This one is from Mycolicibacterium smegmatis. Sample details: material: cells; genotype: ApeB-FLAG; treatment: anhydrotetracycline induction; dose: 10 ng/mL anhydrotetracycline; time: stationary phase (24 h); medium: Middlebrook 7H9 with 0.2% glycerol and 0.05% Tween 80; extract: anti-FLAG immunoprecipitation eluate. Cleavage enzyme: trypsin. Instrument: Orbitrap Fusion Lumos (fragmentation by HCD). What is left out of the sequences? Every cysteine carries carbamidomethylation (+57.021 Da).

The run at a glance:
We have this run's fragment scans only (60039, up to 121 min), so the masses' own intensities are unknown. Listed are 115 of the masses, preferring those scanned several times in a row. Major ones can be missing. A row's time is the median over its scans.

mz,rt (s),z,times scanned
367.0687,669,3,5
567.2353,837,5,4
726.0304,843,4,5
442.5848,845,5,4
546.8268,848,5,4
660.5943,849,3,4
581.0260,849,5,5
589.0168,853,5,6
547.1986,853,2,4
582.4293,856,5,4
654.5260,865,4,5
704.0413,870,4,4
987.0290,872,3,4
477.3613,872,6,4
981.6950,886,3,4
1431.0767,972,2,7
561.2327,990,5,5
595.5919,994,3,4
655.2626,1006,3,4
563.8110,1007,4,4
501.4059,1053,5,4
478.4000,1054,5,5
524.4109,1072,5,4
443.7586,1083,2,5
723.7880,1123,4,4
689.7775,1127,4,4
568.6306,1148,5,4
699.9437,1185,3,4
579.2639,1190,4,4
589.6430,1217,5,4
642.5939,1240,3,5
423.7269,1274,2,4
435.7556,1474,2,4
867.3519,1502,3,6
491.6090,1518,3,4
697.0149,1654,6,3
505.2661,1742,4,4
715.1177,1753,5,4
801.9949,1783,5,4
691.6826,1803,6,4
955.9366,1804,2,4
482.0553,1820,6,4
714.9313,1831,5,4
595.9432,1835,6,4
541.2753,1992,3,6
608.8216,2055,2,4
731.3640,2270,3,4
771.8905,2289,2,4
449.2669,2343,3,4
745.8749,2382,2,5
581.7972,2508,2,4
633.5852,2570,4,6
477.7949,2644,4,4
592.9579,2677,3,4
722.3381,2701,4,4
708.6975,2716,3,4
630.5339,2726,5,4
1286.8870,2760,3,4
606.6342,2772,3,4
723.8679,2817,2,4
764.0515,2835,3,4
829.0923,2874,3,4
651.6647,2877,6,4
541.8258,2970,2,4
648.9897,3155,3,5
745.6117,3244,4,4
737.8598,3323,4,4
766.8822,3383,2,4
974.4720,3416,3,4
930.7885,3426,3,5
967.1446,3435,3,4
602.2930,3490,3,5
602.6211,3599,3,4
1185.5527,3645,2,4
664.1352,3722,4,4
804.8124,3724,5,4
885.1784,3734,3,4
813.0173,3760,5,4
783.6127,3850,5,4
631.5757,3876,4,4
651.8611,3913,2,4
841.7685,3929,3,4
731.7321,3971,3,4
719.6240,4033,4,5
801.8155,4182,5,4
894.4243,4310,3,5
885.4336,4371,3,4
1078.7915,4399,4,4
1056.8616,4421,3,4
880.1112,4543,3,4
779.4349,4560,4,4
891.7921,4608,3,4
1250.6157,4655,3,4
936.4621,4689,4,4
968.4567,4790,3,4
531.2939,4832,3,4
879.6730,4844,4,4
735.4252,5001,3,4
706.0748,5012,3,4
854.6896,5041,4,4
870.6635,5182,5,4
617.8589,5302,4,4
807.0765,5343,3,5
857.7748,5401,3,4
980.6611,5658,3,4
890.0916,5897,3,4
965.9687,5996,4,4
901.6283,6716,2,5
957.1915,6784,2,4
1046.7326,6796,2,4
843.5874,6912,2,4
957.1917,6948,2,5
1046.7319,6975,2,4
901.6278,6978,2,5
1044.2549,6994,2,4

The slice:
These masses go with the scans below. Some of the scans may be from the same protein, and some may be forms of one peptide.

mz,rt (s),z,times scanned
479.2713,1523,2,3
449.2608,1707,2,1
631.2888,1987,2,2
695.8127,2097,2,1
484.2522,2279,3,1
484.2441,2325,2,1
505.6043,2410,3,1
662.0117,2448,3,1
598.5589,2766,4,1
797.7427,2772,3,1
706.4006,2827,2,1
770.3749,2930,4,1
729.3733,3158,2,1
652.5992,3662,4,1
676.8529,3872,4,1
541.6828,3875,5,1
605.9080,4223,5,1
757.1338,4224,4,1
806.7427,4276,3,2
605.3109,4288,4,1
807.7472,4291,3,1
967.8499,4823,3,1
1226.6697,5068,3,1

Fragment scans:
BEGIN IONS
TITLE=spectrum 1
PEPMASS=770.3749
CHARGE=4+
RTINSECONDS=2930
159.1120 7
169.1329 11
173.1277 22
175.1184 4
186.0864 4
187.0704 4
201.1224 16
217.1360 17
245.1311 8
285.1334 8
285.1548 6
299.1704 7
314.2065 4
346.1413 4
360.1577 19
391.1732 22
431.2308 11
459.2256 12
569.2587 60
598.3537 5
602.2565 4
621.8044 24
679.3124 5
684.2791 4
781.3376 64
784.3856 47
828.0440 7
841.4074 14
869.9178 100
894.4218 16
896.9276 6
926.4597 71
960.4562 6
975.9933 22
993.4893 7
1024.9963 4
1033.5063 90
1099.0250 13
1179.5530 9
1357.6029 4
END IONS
Peptide: SLLGQVMTSRPCPVCGGVGEVIPDPCHR
Probability correct: 0.90
Source protein: Chaperone protein DnaJ (dnaJ2, I7GCC0)
Peak assignments: {"a2": 173.1277, "y1": 175.1184, "b2": 201.1224, "y4++": 285.1334, "int. GQV": 285.1548, "int. LGQ": 299.1704, "b3": 314.2065, "y6++": 391.1732, "y4": 569.2587, "b6": 598.3537, "y5": 684.2791, "y6": 781.3376, "y7": 894.4218, "y8": 993.4893, "y10": 1179.5530}

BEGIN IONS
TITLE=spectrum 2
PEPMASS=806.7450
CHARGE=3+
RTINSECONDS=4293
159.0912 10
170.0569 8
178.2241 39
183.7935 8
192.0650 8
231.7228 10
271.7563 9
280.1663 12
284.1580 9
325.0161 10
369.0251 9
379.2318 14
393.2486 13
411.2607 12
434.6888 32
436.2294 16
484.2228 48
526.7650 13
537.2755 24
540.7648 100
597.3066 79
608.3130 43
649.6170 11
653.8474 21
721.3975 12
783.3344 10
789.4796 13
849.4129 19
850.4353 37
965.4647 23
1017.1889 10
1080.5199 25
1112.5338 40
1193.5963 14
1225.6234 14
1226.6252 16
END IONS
Peptide: AICDRHDVLLIFDEIATGFGR
Probability correct: 0.99
Source protein: Adenosylmethionine-8-amino-7-oxononanoate aminotransferase (bioA, I7FDI4)
Peak assignments: {"b7++": 434.6888, "y4": 436.2294, "b8++": 484.2228, "y5": 537.2755, "b9++": 540.7648, "b10++": 597.3066, "y6": 608.3130, "b11++": 653.8474, "y7": 721.3975, "b14++": 849.4129, "y8": 850.4353, "y9": 965.4647, "b9": 1080.5199, "y10": 1112.5338, "b10": 1193.5963, "y11": 1225.6234, "y11 M+1": 1226.6252}

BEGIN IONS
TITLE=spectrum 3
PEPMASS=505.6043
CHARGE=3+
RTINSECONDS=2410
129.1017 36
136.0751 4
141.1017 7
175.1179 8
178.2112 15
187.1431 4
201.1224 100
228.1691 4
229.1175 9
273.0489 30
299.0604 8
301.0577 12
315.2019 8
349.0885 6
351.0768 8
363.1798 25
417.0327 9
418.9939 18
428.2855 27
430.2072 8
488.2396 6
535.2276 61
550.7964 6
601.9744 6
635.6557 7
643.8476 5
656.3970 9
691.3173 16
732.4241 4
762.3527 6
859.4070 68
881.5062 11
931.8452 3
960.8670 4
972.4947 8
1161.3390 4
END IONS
Peptide: DISVKIPAGVGDGMR
Probability correct: 0.99
Source protein: Chaperone protein DnaJ (dnaJ2, I7GCC0)
Peak assignments: {"y1": 175.1179, "a2": 201.1224, "int. VK": 228.1691, "b2": 229.1175, "int. SVK": 315.2019, "y3": 363.1798, "int. ISVK": 428.2855, "y9++": 430.2072, "y5": 535.2276, "y11++": 550.7964, "y13++": 643.8476, "b6": 656.3970, "y7": 691.3173, "y8": 762.3527, "y9": 859.4070, "b9": 881.5062, "y10": 972.4947}

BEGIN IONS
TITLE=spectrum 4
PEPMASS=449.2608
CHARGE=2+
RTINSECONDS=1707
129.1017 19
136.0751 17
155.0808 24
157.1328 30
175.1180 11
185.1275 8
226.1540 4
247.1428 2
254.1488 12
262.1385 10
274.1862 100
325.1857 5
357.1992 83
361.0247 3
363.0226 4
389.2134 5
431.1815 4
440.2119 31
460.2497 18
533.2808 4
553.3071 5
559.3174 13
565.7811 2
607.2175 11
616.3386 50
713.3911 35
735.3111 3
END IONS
Peptide: ALPGVADVR
Probability correct: 0.99
Source protein: Adenosylmethionine-8-amino-7-oxononanoate aminotransferase (bioA, I7FDI4)
Peak assignments: {"int. PG": 155.0808, "a2": 157.1328, "y1": 175.1180, "b2": 185.1275, "int. PGV": 254.1488, "y2": 274.1862, "int. PGVA": 325.1857, "y7++": 357.1992, "y3": 389.2134, "int. PGVAD": 440.2119, "y4": 460.2497, "y5": 559.3174, "y6": 616.3386, "y7": 713.3911}

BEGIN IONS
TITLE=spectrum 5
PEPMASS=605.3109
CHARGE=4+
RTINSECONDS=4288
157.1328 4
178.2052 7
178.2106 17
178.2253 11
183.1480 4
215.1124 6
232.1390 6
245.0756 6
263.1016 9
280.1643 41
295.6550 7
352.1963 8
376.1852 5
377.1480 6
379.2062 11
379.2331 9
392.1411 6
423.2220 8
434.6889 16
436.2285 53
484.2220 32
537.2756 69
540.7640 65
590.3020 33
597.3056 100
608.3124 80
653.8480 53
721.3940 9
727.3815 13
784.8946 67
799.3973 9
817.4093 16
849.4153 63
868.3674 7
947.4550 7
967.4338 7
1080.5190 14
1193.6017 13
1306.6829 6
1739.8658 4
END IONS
Same neutral mass as scan 2, in a different charge state and at about the same time. Shared peaks include scan 2's b10, b10++, b11++, b14++, y4, y5, y6 and y7.
Peptide: AICDRHDVLLIFDEIATGFGR
Probability correct: 0.99
Source protein: Adenosylmethionine-8-amino-7-oxononanoate aminotransferase (bioA, I7FDI4)
Peak assignments: {"a2": 157.1328, "y2-NH3": 215.1124, "y2": 232.1390, "int. DE": 245.0756, "int. FD": 263.1016, "y6-H2O++": 295.6550, "y7-H2O++": 352.1963, "int. IFD": 376.1852, "y3": 379.2062, "int. FDE": 392.1411, "b7++": 434.6889, "y4": 436.2285, "b8++": 484.2220, "y5": 537.2756, "b9++": 540.7640, "y6-H2O": 590.3020, "b10++": 597.3056, "y6": 608.3124, "b11++": 653.8480, "y7": 721.3940, "b12++": 727.3815, "b13++": 784.8946, "b14++": 849.4153, "b7": 868.3674, "y9-H2O": 947.4550, "b8": 967.4338, "b9": 1080.5190, "b10": 1193.6017, "b11": 1306.6829}

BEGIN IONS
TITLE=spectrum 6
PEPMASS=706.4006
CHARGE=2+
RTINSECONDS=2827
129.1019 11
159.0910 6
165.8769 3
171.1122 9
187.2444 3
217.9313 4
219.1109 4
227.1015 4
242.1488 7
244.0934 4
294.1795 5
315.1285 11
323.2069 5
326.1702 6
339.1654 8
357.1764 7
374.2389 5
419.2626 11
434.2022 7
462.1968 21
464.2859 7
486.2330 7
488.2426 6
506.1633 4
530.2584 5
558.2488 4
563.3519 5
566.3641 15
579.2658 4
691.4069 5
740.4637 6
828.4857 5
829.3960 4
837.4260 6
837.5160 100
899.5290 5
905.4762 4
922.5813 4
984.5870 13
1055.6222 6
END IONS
Peptide: IGADAFPPVVAVGAK
Probability correct: 0.99
Source protein: Adenosylmethionine-8-amino-7-oxononanoate aminotransferase (bioA, I7FDI4)
Peak assignments: {"y1-H2O": 129.1019, "b2": 171.1122, "int. AF": 219.1109, "b3": 242.1488, "int. GAD": 244.0934, "int. PPV": 294.1795, "int. GADA": 315.1285, "b4-H2O": 339.1654, "b4": 357.1764, "y4": 374.2389, "y9++": 419.2626, "int. PPVVA": 464.2859, "int. PPVVAV": 563.3519, "y8": 740.4637, "y9": 837.5160, "y10": 984.5870, "y11": 1055.6222}

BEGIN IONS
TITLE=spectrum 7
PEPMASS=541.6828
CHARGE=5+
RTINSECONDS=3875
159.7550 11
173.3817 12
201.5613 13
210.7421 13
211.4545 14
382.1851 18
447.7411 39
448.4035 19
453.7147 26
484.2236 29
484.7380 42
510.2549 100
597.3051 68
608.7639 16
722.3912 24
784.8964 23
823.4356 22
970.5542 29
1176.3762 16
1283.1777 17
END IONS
Relative to scan 5, the neutral mass is about 286.16 Da heavier. The peaks in common include that scan's b8++, b10++ and b13++. Moved by the same mass: that scan's y4 to 722.3912 (y7 here), y5 to 823.4356 (y8 here).
Peptide: AICDRHDVLLIFDEIATGFGRTGK
Probability correct: 0.90
Source protein: Adenosylmethionine-8-amino-7-oxononanoate aminotransferase (bioA, I7FDI4)
Peak assignments: {"y9++": 447.7411, "b8++": 484.2236, "b10++": 597.3051, "y7": 722.3912, "b13++": 784.8964, "y8": 823.4356}

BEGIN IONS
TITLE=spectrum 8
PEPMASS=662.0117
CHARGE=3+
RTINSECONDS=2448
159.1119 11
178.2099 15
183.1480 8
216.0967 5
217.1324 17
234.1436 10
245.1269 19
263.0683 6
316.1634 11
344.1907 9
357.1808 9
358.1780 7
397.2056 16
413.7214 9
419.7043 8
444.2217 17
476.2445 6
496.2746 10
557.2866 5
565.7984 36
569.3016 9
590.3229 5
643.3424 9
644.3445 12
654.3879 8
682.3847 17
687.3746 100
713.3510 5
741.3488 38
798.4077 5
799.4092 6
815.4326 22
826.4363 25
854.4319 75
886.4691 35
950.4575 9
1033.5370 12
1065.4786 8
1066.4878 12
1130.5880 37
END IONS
Peptide: GDSREPVIPFAQPNSLTR
Probability correct: 0.90
Source protein: Iron-sulfur cluster carrier protein (MSMEG_5068, A0R2D0)
Peak assignments: {"int. PF-CO": 217.1324, "int. PF": 245.1269, "int. PFA": 316.1634, "y6++": 344.1907, "int. PFAQ": 444.2217, "b9++": 476.2445, "y10-NH3++": 557.2866, "y10++": 565.7984, "y5": 590.3229, "y6": 687.3746, "a7": 713.3510, "b7": 741.3488, "y7-NH3": 798.4077, "y7": 815.4326, "a8": 826.4363, "b8": 854.4319, "y8": 886.4691, "y9": 1033.5370, "y10": 1130.5880}

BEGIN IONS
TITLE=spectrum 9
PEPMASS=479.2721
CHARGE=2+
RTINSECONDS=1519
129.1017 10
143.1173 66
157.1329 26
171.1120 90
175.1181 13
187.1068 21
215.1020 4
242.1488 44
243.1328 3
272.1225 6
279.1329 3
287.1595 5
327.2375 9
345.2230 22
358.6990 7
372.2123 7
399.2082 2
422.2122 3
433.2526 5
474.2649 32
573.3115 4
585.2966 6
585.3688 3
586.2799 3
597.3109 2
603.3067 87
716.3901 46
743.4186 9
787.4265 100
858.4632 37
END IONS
Peptide: VAAIEEGLR
Probability correct: 0.99
Source protein: Adenosylmethionine-8-amino-7-oxononanoate aminotransferase (bioA, I7FDI4)
Peak assignments: {"a2": 143.1173, "b2": 171.1120, "y1": 175.1181, "b3": 242.1488, "int. IE": 243.1328, "y3": 345.2230, "y6++": 358.6990, "y4": 474.2649, "y5-H2O": 585.2966, "y5-NH3": 586.2799, "y5": 603.3067, "y6": 716.3901, "y7": 787.4265, "y8": 858.4632}

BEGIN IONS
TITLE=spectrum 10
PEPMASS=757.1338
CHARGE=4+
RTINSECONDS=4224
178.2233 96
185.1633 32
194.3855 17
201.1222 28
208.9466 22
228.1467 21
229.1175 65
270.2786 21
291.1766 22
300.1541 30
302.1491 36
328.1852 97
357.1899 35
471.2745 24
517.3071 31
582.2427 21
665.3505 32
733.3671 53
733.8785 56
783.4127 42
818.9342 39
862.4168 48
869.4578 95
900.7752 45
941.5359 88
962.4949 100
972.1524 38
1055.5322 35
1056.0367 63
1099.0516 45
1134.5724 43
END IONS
Peptide: IDVLDAMASWWTAVHGHGHPVLDAAISR
Probability correct: 0.99
Source protein: Adenosylmethionine-8-amino-7-oxononanoate aminotransferase (bioA, I7FDI4)
Peak assignments: {"a2": 201.1222, "b2": 229.1175, "int. LDA": 300.1541, "b3": 328.1852, "y9++": 471.2745, "y5": 517.3071, "y13++": 665.3505, "y14++": 733.8785, "y15++": 783.4127, "y16++": 818.9342, "y24+++": 862.4168, "y17++": 869.4578, "y9": 941.5359, "y18++": 962.4949, "y19++": 1055.5322, "y19++ M+1": 1056.0367, "y20++": 1099.0516, "y21++": 1134.5724}

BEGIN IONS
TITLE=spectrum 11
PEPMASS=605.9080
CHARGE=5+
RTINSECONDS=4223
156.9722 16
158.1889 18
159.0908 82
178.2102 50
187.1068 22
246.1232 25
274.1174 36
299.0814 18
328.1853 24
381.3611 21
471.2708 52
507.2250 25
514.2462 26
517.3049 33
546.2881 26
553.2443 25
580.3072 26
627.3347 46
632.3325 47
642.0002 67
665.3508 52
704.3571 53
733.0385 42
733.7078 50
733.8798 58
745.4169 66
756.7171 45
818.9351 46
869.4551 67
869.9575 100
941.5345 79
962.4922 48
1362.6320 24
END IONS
Same neutral mass as scan 10, at another charge and at about the same time. The peaks in common include scan 10's y5, y9, y9++, y13++, y14++, y16++, y17++ and y18++.
Peptide: IDVLDAMASWWTAVHGHGHPVLDAAISR
Probability correct: 0.90
Source protein: Adenosylmethionine-8-amino-7-oxononanoate aminotransferase (bioA, I7FDI4)
Peak assignments: {"immonium W": 159.0908, "int. SW-CO": 246.1232, "int. SW": 274.1174, "b3": 328.1853, "y9++": 471.2708, "y5": 517.3049, "y16+++": 546.2881, "b6": 627.3347, "y6": 632.3325, "y18+++": 642.0002, "y13++": 665.3508, "y20+++": 733.0385, "y14++": 733.8798, "y7": 745.4169, "y21+++": 756.7171, "y16++": 818.9351, "y17++": 869.4551, "y17++ M+1": 869.9575, "y9": 941.5345, "y18++": 962.4922}

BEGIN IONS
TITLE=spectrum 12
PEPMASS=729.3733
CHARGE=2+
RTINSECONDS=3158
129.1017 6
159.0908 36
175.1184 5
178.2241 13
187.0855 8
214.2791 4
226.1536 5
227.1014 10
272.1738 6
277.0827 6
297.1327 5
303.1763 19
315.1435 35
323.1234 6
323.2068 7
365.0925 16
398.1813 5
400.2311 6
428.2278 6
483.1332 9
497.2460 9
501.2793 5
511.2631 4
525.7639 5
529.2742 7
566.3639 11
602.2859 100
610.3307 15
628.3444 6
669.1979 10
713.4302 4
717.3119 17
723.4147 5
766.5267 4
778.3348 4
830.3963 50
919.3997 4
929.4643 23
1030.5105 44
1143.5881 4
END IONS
Peptide: GAWLTVIDPSDGAR
Probability correct: 0.99
Source protein: Adenosylmethionine-8-amino-7-oxononanoate aminotransferase (bioA, I7FDI4)
Peak assignments: {"immonium W": 159.0908, "y1": 175.1184, "b3-H2O": 297.1327, "y3": 303.1763, "b3": 315.1435, "a4": 400.2311, "b4": 428.2278, "a5": 501.2793, "b5-H2O": 511.2631, "b5": 529.2742, "y6": 602.2859, "b6-H2O": 610.3307, "b6": 628.3444, "y7": 717.3119, "b7-H2O": 723.4147, "y8": 830.3963, "y9": 929.4643, "y10": 1030.5105, "y11": 1143.5881}

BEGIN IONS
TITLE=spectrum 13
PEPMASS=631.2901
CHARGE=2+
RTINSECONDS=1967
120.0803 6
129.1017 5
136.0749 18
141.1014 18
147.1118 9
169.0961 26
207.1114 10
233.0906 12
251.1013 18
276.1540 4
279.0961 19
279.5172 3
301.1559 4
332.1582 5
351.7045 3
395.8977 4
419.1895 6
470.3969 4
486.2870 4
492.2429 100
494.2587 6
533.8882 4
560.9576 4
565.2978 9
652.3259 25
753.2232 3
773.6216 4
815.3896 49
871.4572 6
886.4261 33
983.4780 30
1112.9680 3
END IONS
Peptide: YDPAYSAAFEK
Probability correct: 0.99
Source protein: Adenosylmethionine-8-amino-7-oxononanoate aminotransferase (bioA, I7FDI4)
Peak assignments: {"immonium F": 120.0803, "y1-H2O": 129.1017, "immonium Y": 136.0749, "int. PA-CO": 141.1014, "y1": 147.1118, "int. PA": 169.0961, "a2": 251.1013, "y2": 276.1540, "b2": 279.0961, "int. PAY": 332.1582, "int. PAYS": 419.1895, "y9++": 492.2429, "y4": 494.2587, "y5": 565.2978, "y6": 652.3259, "y7": 815.3896, "y8": 886.4261, "y9": 983.4780}

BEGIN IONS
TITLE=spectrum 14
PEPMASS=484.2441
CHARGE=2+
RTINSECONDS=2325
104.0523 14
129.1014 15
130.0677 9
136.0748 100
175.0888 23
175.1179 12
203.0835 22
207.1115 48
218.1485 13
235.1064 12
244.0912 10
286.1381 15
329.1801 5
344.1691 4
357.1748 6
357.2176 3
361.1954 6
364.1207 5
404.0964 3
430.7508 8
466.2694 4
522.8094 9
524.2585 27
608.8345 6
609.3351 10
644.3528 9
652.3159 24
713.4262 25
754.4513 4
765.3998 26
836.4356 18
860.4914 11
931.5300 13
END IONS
Peptide: MALQYWR
Probability correct: 0.99
Source protein: Adenosylmethionine-8-amino-7-oxononanoate aminotransferase (bioA, I7FDI4)
Peak assignments: {"immonium M": 104.0523, "immonium Y": 136.0748, "a2": 175.0888, "y1": 175.1179, "b2": 203.0835, "y2-NH3": 344.1691, "y2": 361.1954, "y3": 524.2585, "y4": 652.3159, "y5": 765.3998, "y6": 836.4356}

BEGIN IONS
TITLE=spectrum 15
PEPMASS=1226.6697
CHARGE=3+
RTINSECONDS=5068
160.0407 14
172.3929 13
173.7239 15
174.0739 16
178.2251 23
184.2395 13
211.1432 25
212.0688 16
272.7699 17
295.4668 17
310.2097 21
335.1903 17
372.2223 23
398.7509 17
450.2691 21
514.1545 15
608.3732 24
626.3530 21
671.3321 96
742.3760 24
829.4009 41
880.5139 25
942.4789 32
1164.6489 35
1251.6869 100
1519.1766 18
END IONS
Peptide: SIGAEVPLLGQVPLDPALVSAGDAGVPLVLSAPDSPAGK
Probability correct: 0.60
Also possible: something unlisted, 0.40
Source protein: Iron-sulfur cluster carrier protein (MSMEG_5068, A0R2D0), if the peptide is right
Peak assignments: {"int. PL": 211.1432, "int. VPL": 310.2097, "y4": 372.2223, "int. PLLGQV": 608.3732, "y13++": 626.3530, "y7": 671.3321, "y8": 742.3760, "y9": 829.4009, "b9": 880.5139, "y10": 942.4789, "b12": 1164.6489, "y13": 1251.6869}

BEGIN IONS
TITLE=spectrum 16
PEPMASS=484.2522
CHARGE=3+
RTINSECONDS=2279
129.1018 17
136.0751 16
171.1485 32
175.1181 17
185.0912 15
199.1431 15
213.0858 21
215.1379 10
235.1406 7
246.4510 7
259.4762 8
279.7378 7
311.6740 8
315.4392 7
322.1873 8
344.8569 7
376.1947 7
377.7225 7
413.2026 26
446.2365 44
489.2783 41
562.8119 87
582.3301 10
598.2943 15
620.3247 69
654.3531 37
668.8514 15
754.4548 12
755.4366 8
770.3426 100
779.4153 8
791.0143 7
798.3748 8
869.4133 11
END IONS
Peptide: GGPDFILEQYRR
Probability correct: 0.99
Source protein: Cytochrome P450 CYP136 (cyp136, I7F7B7)
Peak assignments: {"immonium Y": 136.0751, "y1": 175.1181, "y4++": 311.6740, "y5++": 376.1947, "y10+++": 446.2365, "y7++": 489.2783, "y8++": 562.8119, "y9++": 620.3247, "y10++": 668.8514}

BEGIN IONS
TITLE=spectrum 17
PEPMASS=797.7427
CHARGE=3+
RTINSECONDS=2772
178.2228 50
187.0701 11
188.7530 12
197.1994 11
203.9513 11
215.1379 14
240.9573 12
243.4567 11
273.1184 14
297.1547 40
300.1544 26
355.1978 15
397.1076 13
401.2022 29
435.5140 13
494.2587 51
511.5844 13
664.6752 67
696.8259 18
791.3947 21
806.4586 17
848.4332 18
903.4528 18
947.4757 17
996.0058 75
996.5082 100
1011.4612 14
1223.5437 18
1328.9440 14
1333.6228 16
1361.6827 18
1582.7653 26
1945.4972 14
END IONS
Peptide: ADLTPAQISAVDAAHIWHPYSK
Probability correct: 0.90
Source protein: Adenosylmethionine-8-amino-7-oxononanoate aminotransferase (bioA, I7FDI4)
Peak assignments: {"b2": 187.0701, "int. PAQ": 297.1547, "b3": 300.1544, "b4": 401.2022, "y4": 494.2587, "y14++": 791.3947, "y16-NH3++": 903.4528, "y17++": 947.4757, "y18++": 996.0058, "y18++ M+1": 996.5082}

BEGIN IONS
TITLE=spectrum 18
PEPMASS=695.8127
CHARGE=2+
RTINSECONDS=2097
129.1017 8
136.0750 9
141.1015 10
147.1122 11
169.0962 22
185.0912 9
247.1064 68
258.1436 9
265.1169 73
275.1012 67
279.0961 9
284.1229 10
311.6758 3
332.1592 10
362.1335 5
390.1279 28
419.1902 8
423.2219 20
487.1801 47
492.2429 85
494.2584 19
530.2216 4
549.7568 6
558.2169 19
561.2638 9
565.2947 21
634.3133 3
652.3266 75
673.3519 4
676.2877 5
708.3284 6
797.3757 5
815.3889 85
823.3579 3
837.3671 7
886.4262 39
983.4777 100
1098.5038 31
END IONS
Against scan 13, the neutral mass is about 129.05 Da heavier. Shared peaks include that scan's y1, y4, y5, y6, y7, y8, y9 and y9++.
Peptide: EYDPAYSAAFEK
Probability correct: 0.99
Source protein: Adenosylmethionine-8-amino-7-oxononanoate aminotransferase (bioA, I7FDI4)
Peak assignments: {"y1-H2O": 129.1017, "immonium Y": 136.0750, "int. PA-CO": 141.1015, "y1": 147.1122, "int. PA": 169.0962, "y2-H2O": 258.1436, "a2": 265.1169, "b2-H2O": 275.1012, "int. YD": 279.0961, "int. DPA": 284.1229, "int. PAY": 332.1592, "b3-H2O": 390.1279, "int. PAYS": 419.1902, "y3": 423.2219, "b4-H2O": 487.1801, "y9++": 492.2429, "y4": 494.2584, "y10++": 549.7568, "b5-H2O": 558.2169, "int. PAYSAA": 561.2638, "y5": 565.2947, "y6-H2O": 634.3133, "y6": 652.3266, "y7-H2O": 797.3757, "y7": 815.3889, "y8": 886.4262, "y9": 983.4777, "y10": 1098.5038}

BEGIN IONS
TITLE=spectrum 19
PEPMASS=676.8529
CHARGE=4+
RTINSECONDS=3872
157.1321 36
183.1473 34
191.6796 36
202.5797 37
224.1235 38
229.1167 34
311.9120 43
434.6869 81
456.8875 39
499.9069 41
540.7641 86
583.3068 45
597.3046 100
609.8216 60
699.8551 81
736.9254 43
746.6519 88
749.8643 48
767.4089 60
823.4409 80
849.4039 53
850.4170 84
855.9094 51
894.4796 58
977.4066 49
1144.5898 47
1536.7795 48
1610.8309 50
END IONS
Relative to scan 5, this peptide measures about 286.17 Da heavier. Shared peaks include that scan's b7++, b9++, b10++ and b14++. Moved by the same mass: that scan's y5 to 823.4409 (y8 here), y6 to 894.4796 (y9 here).
Peptide: AICDRHDVLLIFDEIATGFGRTGK
Probability correct: 0.90
Source protein: Adenosylmethionine-8-amino-7-oxononanoate aminotransferase (bioA, I7FDI4)
Peak assignments: {"a2": 157.1321, "b7++": 434.6869, "b9++": 540.7641, "b10++": 597.3046, "y13++": 699.8551, "y8": 823.4409, "b14++": 849.4039, "y9": 894.4796}

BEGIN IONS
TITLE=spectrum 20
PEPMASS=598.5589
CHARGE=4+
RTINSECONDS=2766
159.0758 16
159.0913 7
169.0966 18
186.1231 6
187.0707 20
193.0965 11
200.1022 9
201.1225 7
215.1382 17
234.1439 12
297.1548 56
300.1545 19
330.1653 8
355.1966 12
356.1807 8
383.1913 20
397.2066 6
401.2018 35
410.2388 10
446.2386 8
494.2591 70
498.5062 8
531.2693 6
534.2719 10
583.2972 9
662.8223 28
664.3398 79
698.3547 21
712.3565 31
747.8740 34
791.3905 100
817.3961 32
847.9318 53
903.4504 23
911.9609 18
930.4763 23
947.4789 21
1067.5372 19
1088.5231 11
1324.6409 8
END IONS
The same neutral mass as scan 17, in a different charge state and at about the same time. Recurring here: scan 17's b2, b3, b4, y4, y14++ and y17++.
Peptide: ADLTPAQISAVDAAHIWHPYSK
Probability correct: 0.99
Source protein: Adenosylmethionine-8-amino-7-oxononanoate aminotransferase (bioA, I7FDI4)
Peak assignments: {"a2": 159.0758, "immonium W": 159.0913, "int. PA": 169.0966, "b2": 187.0707, "int. AQ": 200.1022, "int. IS": 201.1225, "int. LT": 215.1382, "y2": 234.1439, "int. PAQ": 297.1548, "b3": 300.1545, "int. DLT": 330.1653, "b4-H2O": 383.1913, "y3": 397.2066, "b4": 401.2018, "int. PAQI": 410.2388, "y4": 494.2591, "y8++": 534.2719, "y11++": 662.8223, "y18+++": 664.3398, "y12++": 712.3565, "y13++": 747.8740, "y14++": 791.3905, "y6": 817.3961, "y15++": 847.9318, "y16-NH3++": 903.4504, "y16++": 911.9609, "y7": 930.4763, "y17++": 947.4789, "y8": 1067.5372, "y11": 1324.6409}

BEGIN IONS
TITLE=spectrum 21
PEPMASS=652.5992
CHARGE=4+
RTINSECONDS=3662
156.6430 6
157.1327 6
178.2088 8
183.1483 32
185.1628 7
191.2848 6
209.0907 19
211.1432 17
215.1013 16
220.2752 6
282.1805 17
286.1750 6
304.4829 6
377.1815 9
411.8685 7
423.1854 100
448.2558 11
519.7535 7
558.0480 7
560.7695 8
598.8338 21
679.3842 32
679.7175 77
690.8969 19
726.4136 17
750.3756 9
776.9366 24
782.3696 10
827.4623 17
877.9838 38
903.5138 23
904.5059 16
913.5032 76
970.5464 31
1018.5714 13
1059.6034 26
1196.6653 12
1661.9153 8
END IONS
Peptide: EPVDMPLATTTALAHGVWLRPFGK
Probability correct: 0.90
Source protein: Adenosylmethionine-8-amino-7-oxononanoate aminotransferase (bioA, I7FDI4)
Peak assignments: {"int. PL-CO": 183.1483, "b2-H2O": 209.0907, "int. PL": 211.1432, "int. VD": 215.1013, "int. PLA": 282.1805, "int. LAT": 286.1750, "b4-H2O": 423.1854, "y4": 448.2558, "y10++": 598.8338, "y19+++": 679.3842, "y19+++ M+1": 679.7175, "y12++": 690.8969, "y13++": 726.4136, "y14++": 776.9366, "b7": 782.3696, "y15++": 827.4623, "y16++": 877.9838, "y7": 903.5138, "y17-H2O++": 904.5059, "y17++": 913.5032, "y19++": 1018.5714, "y9": 1059.6034, "y10": 1196.6653}

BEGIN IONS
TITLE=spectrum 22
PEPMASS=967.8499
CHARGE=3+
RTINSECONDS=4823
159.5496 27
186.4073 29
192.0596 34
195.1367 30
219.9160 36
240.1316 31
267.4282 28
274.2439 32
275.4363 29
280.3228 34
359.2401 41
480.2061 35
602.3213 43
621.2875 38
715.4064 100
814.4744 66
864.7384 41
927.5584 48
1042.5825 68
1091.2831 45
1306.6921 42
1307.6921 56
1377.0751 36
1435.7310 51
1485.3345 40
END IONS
Peptide: IGDGPLDIEALEKLETYDLVINEALR picked at isotope +2
Probability correct: 0.90
Source protein: Cytochrome P450 CYP136 (cyp136, I7F7B7)
Peak assignments: {"y3": 359.2401, "y5": 602.3213, "y6": 715.4064, "y7": 814.4744, "y8": 927.5584, "y9": 1042.5825, "y11": 1306.6921, "y23++": 1307.6921, "y12": 1435.7310}

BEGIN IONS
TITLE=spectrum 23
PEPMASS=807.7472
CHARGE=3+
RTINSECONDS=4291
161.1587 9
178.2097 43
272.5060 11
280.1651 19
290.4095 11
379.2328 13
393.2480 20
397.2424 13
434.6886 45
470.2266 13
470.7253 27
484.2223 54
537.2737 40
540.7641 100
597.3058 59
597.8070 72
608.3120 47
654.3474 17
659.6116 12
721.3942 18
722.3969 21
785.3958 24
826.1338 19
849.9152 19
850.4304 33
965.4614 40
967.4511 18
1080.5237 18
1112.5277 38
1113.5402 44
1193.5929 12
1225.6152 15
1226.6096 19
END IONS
Peptide: AICDRHDVLLIFDEIATGFGR picked at isotope +3
Probability correct: 0.99
Source protein: Adenosylmethionine-8-amino-7-oxononanoate aminotransferase (bioA, I7FDI4)
Peak assignments: {"b7++": 434.6886, "b8++": 484.2223, "y5": 537.2737, "b9++": 540.7641, "b10++": 597.3058, "b10++ M+1": 597.8070, "y6": 608.3120, "y7": 721.3942, "y7 M+1": 722.3969, "y8": 850.4304, "y9": 965.4614, "b8": 967.4511, "b9": 1080.5237, "y10": 1112.5277, "b20-H2O++": 1113.5402, "b10": 1193.5929, "y11": 1225.6152, "y11 M+1": 1226.6096}

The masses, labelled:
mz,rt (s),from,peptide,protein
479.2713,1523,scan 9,VAAIEEGLR,bioA
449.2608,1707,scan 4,ALPGVADVR,bioA
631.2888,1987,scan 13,YDPAYSAAFEK,bioA
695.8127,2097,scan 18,EYDPAYSAAFEK,bioA
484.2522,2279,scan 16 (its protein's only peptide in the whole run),GGPDFILEQYRR,cyp136 (rests on one peptide)
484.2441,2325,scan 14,MALQYWR,bioA
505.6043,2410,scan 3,DISVKIPAGVGDGMR,dnaJ2
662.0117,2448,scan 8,GDSREPVIPFAQPNSLTR,Iron-sulfur cluster carrier protein (A0R2D0)
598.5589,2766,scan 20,ADLTPAQISAVDAAHIWHPYSK,bioA
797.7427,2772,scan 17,ADLTPAQISAVDAAHIWHPYSK,bioA
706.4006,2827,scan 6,IGADAFPPVVAVGAK,bioA
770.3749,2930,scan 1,SLLGQVMTSRPCPVCGGVGEVIPDPCHR,dnaJ2
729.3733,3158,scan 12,GAWLTVIDPSDGAR,bioA
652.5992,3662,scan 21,EPVDMPLATTTALAHGVWLRPFGK,bioA
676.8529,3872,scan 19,AICDRHDVLLIFDEIATGFGRTGK,bioA
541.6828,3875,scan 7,AICDRHDVLLIFDEIATGFGRTGK,bioA
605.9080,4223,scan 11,IDVLDAMASWWTAVHGHGHPVLDAAISR,bioA
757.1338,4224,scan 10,IDVLDAMASWWTAVHGHGHPVLDAAISR,bioA
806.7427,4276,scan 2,AICDRHDVLLIFDEIATGFGR,bioA
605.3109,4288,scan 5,AICDRHDVLLIFDEIATGFGR,bioA
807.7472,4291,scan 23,AICDRHDVLLIFDEIATGFGR picked at isotope +3,bioA
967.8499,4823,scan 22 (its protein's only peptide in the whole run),IGDGPLDIEALEKLETYDLVINEALR picked at isotope +2,cyp136 (rests on one peptide)
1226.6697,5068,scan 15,SIGAEVPLLGQVPLDPALVSAGDAGVPLVLSAPDSPAGK (uncertain),"Iron-sulfur cluster carrier protein (A0R2D0), if the peptide is right"

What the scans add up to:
- Scans 1 and 3: 2 peptides of Chaperone protein DnaJ (dnaJ2, I7GCC0). These scans cover residues 173-200 and 212-226 of its 381 residues.
- Scans 2, 4, 5, 6, 7, 9, 10, 11, 12, 13, 14, 17, 18, 19, 20, 21 and 23: 12 peptides of Adenosylmethionine-8-amino-7-oxononanoate aminotransferase (bioA, I7FDI4). These scans cover residues 2-80, 132-138, 192-203, 240-263, 343-351, 359-367 and 379-402 of its 432 residues.
- Scans 16 and 22: 2 peptides of Cytochrome P450 CYP136 (cyp136, I7F7B7). These scans cover residues 76-87 and 337-362 of its 494 residues.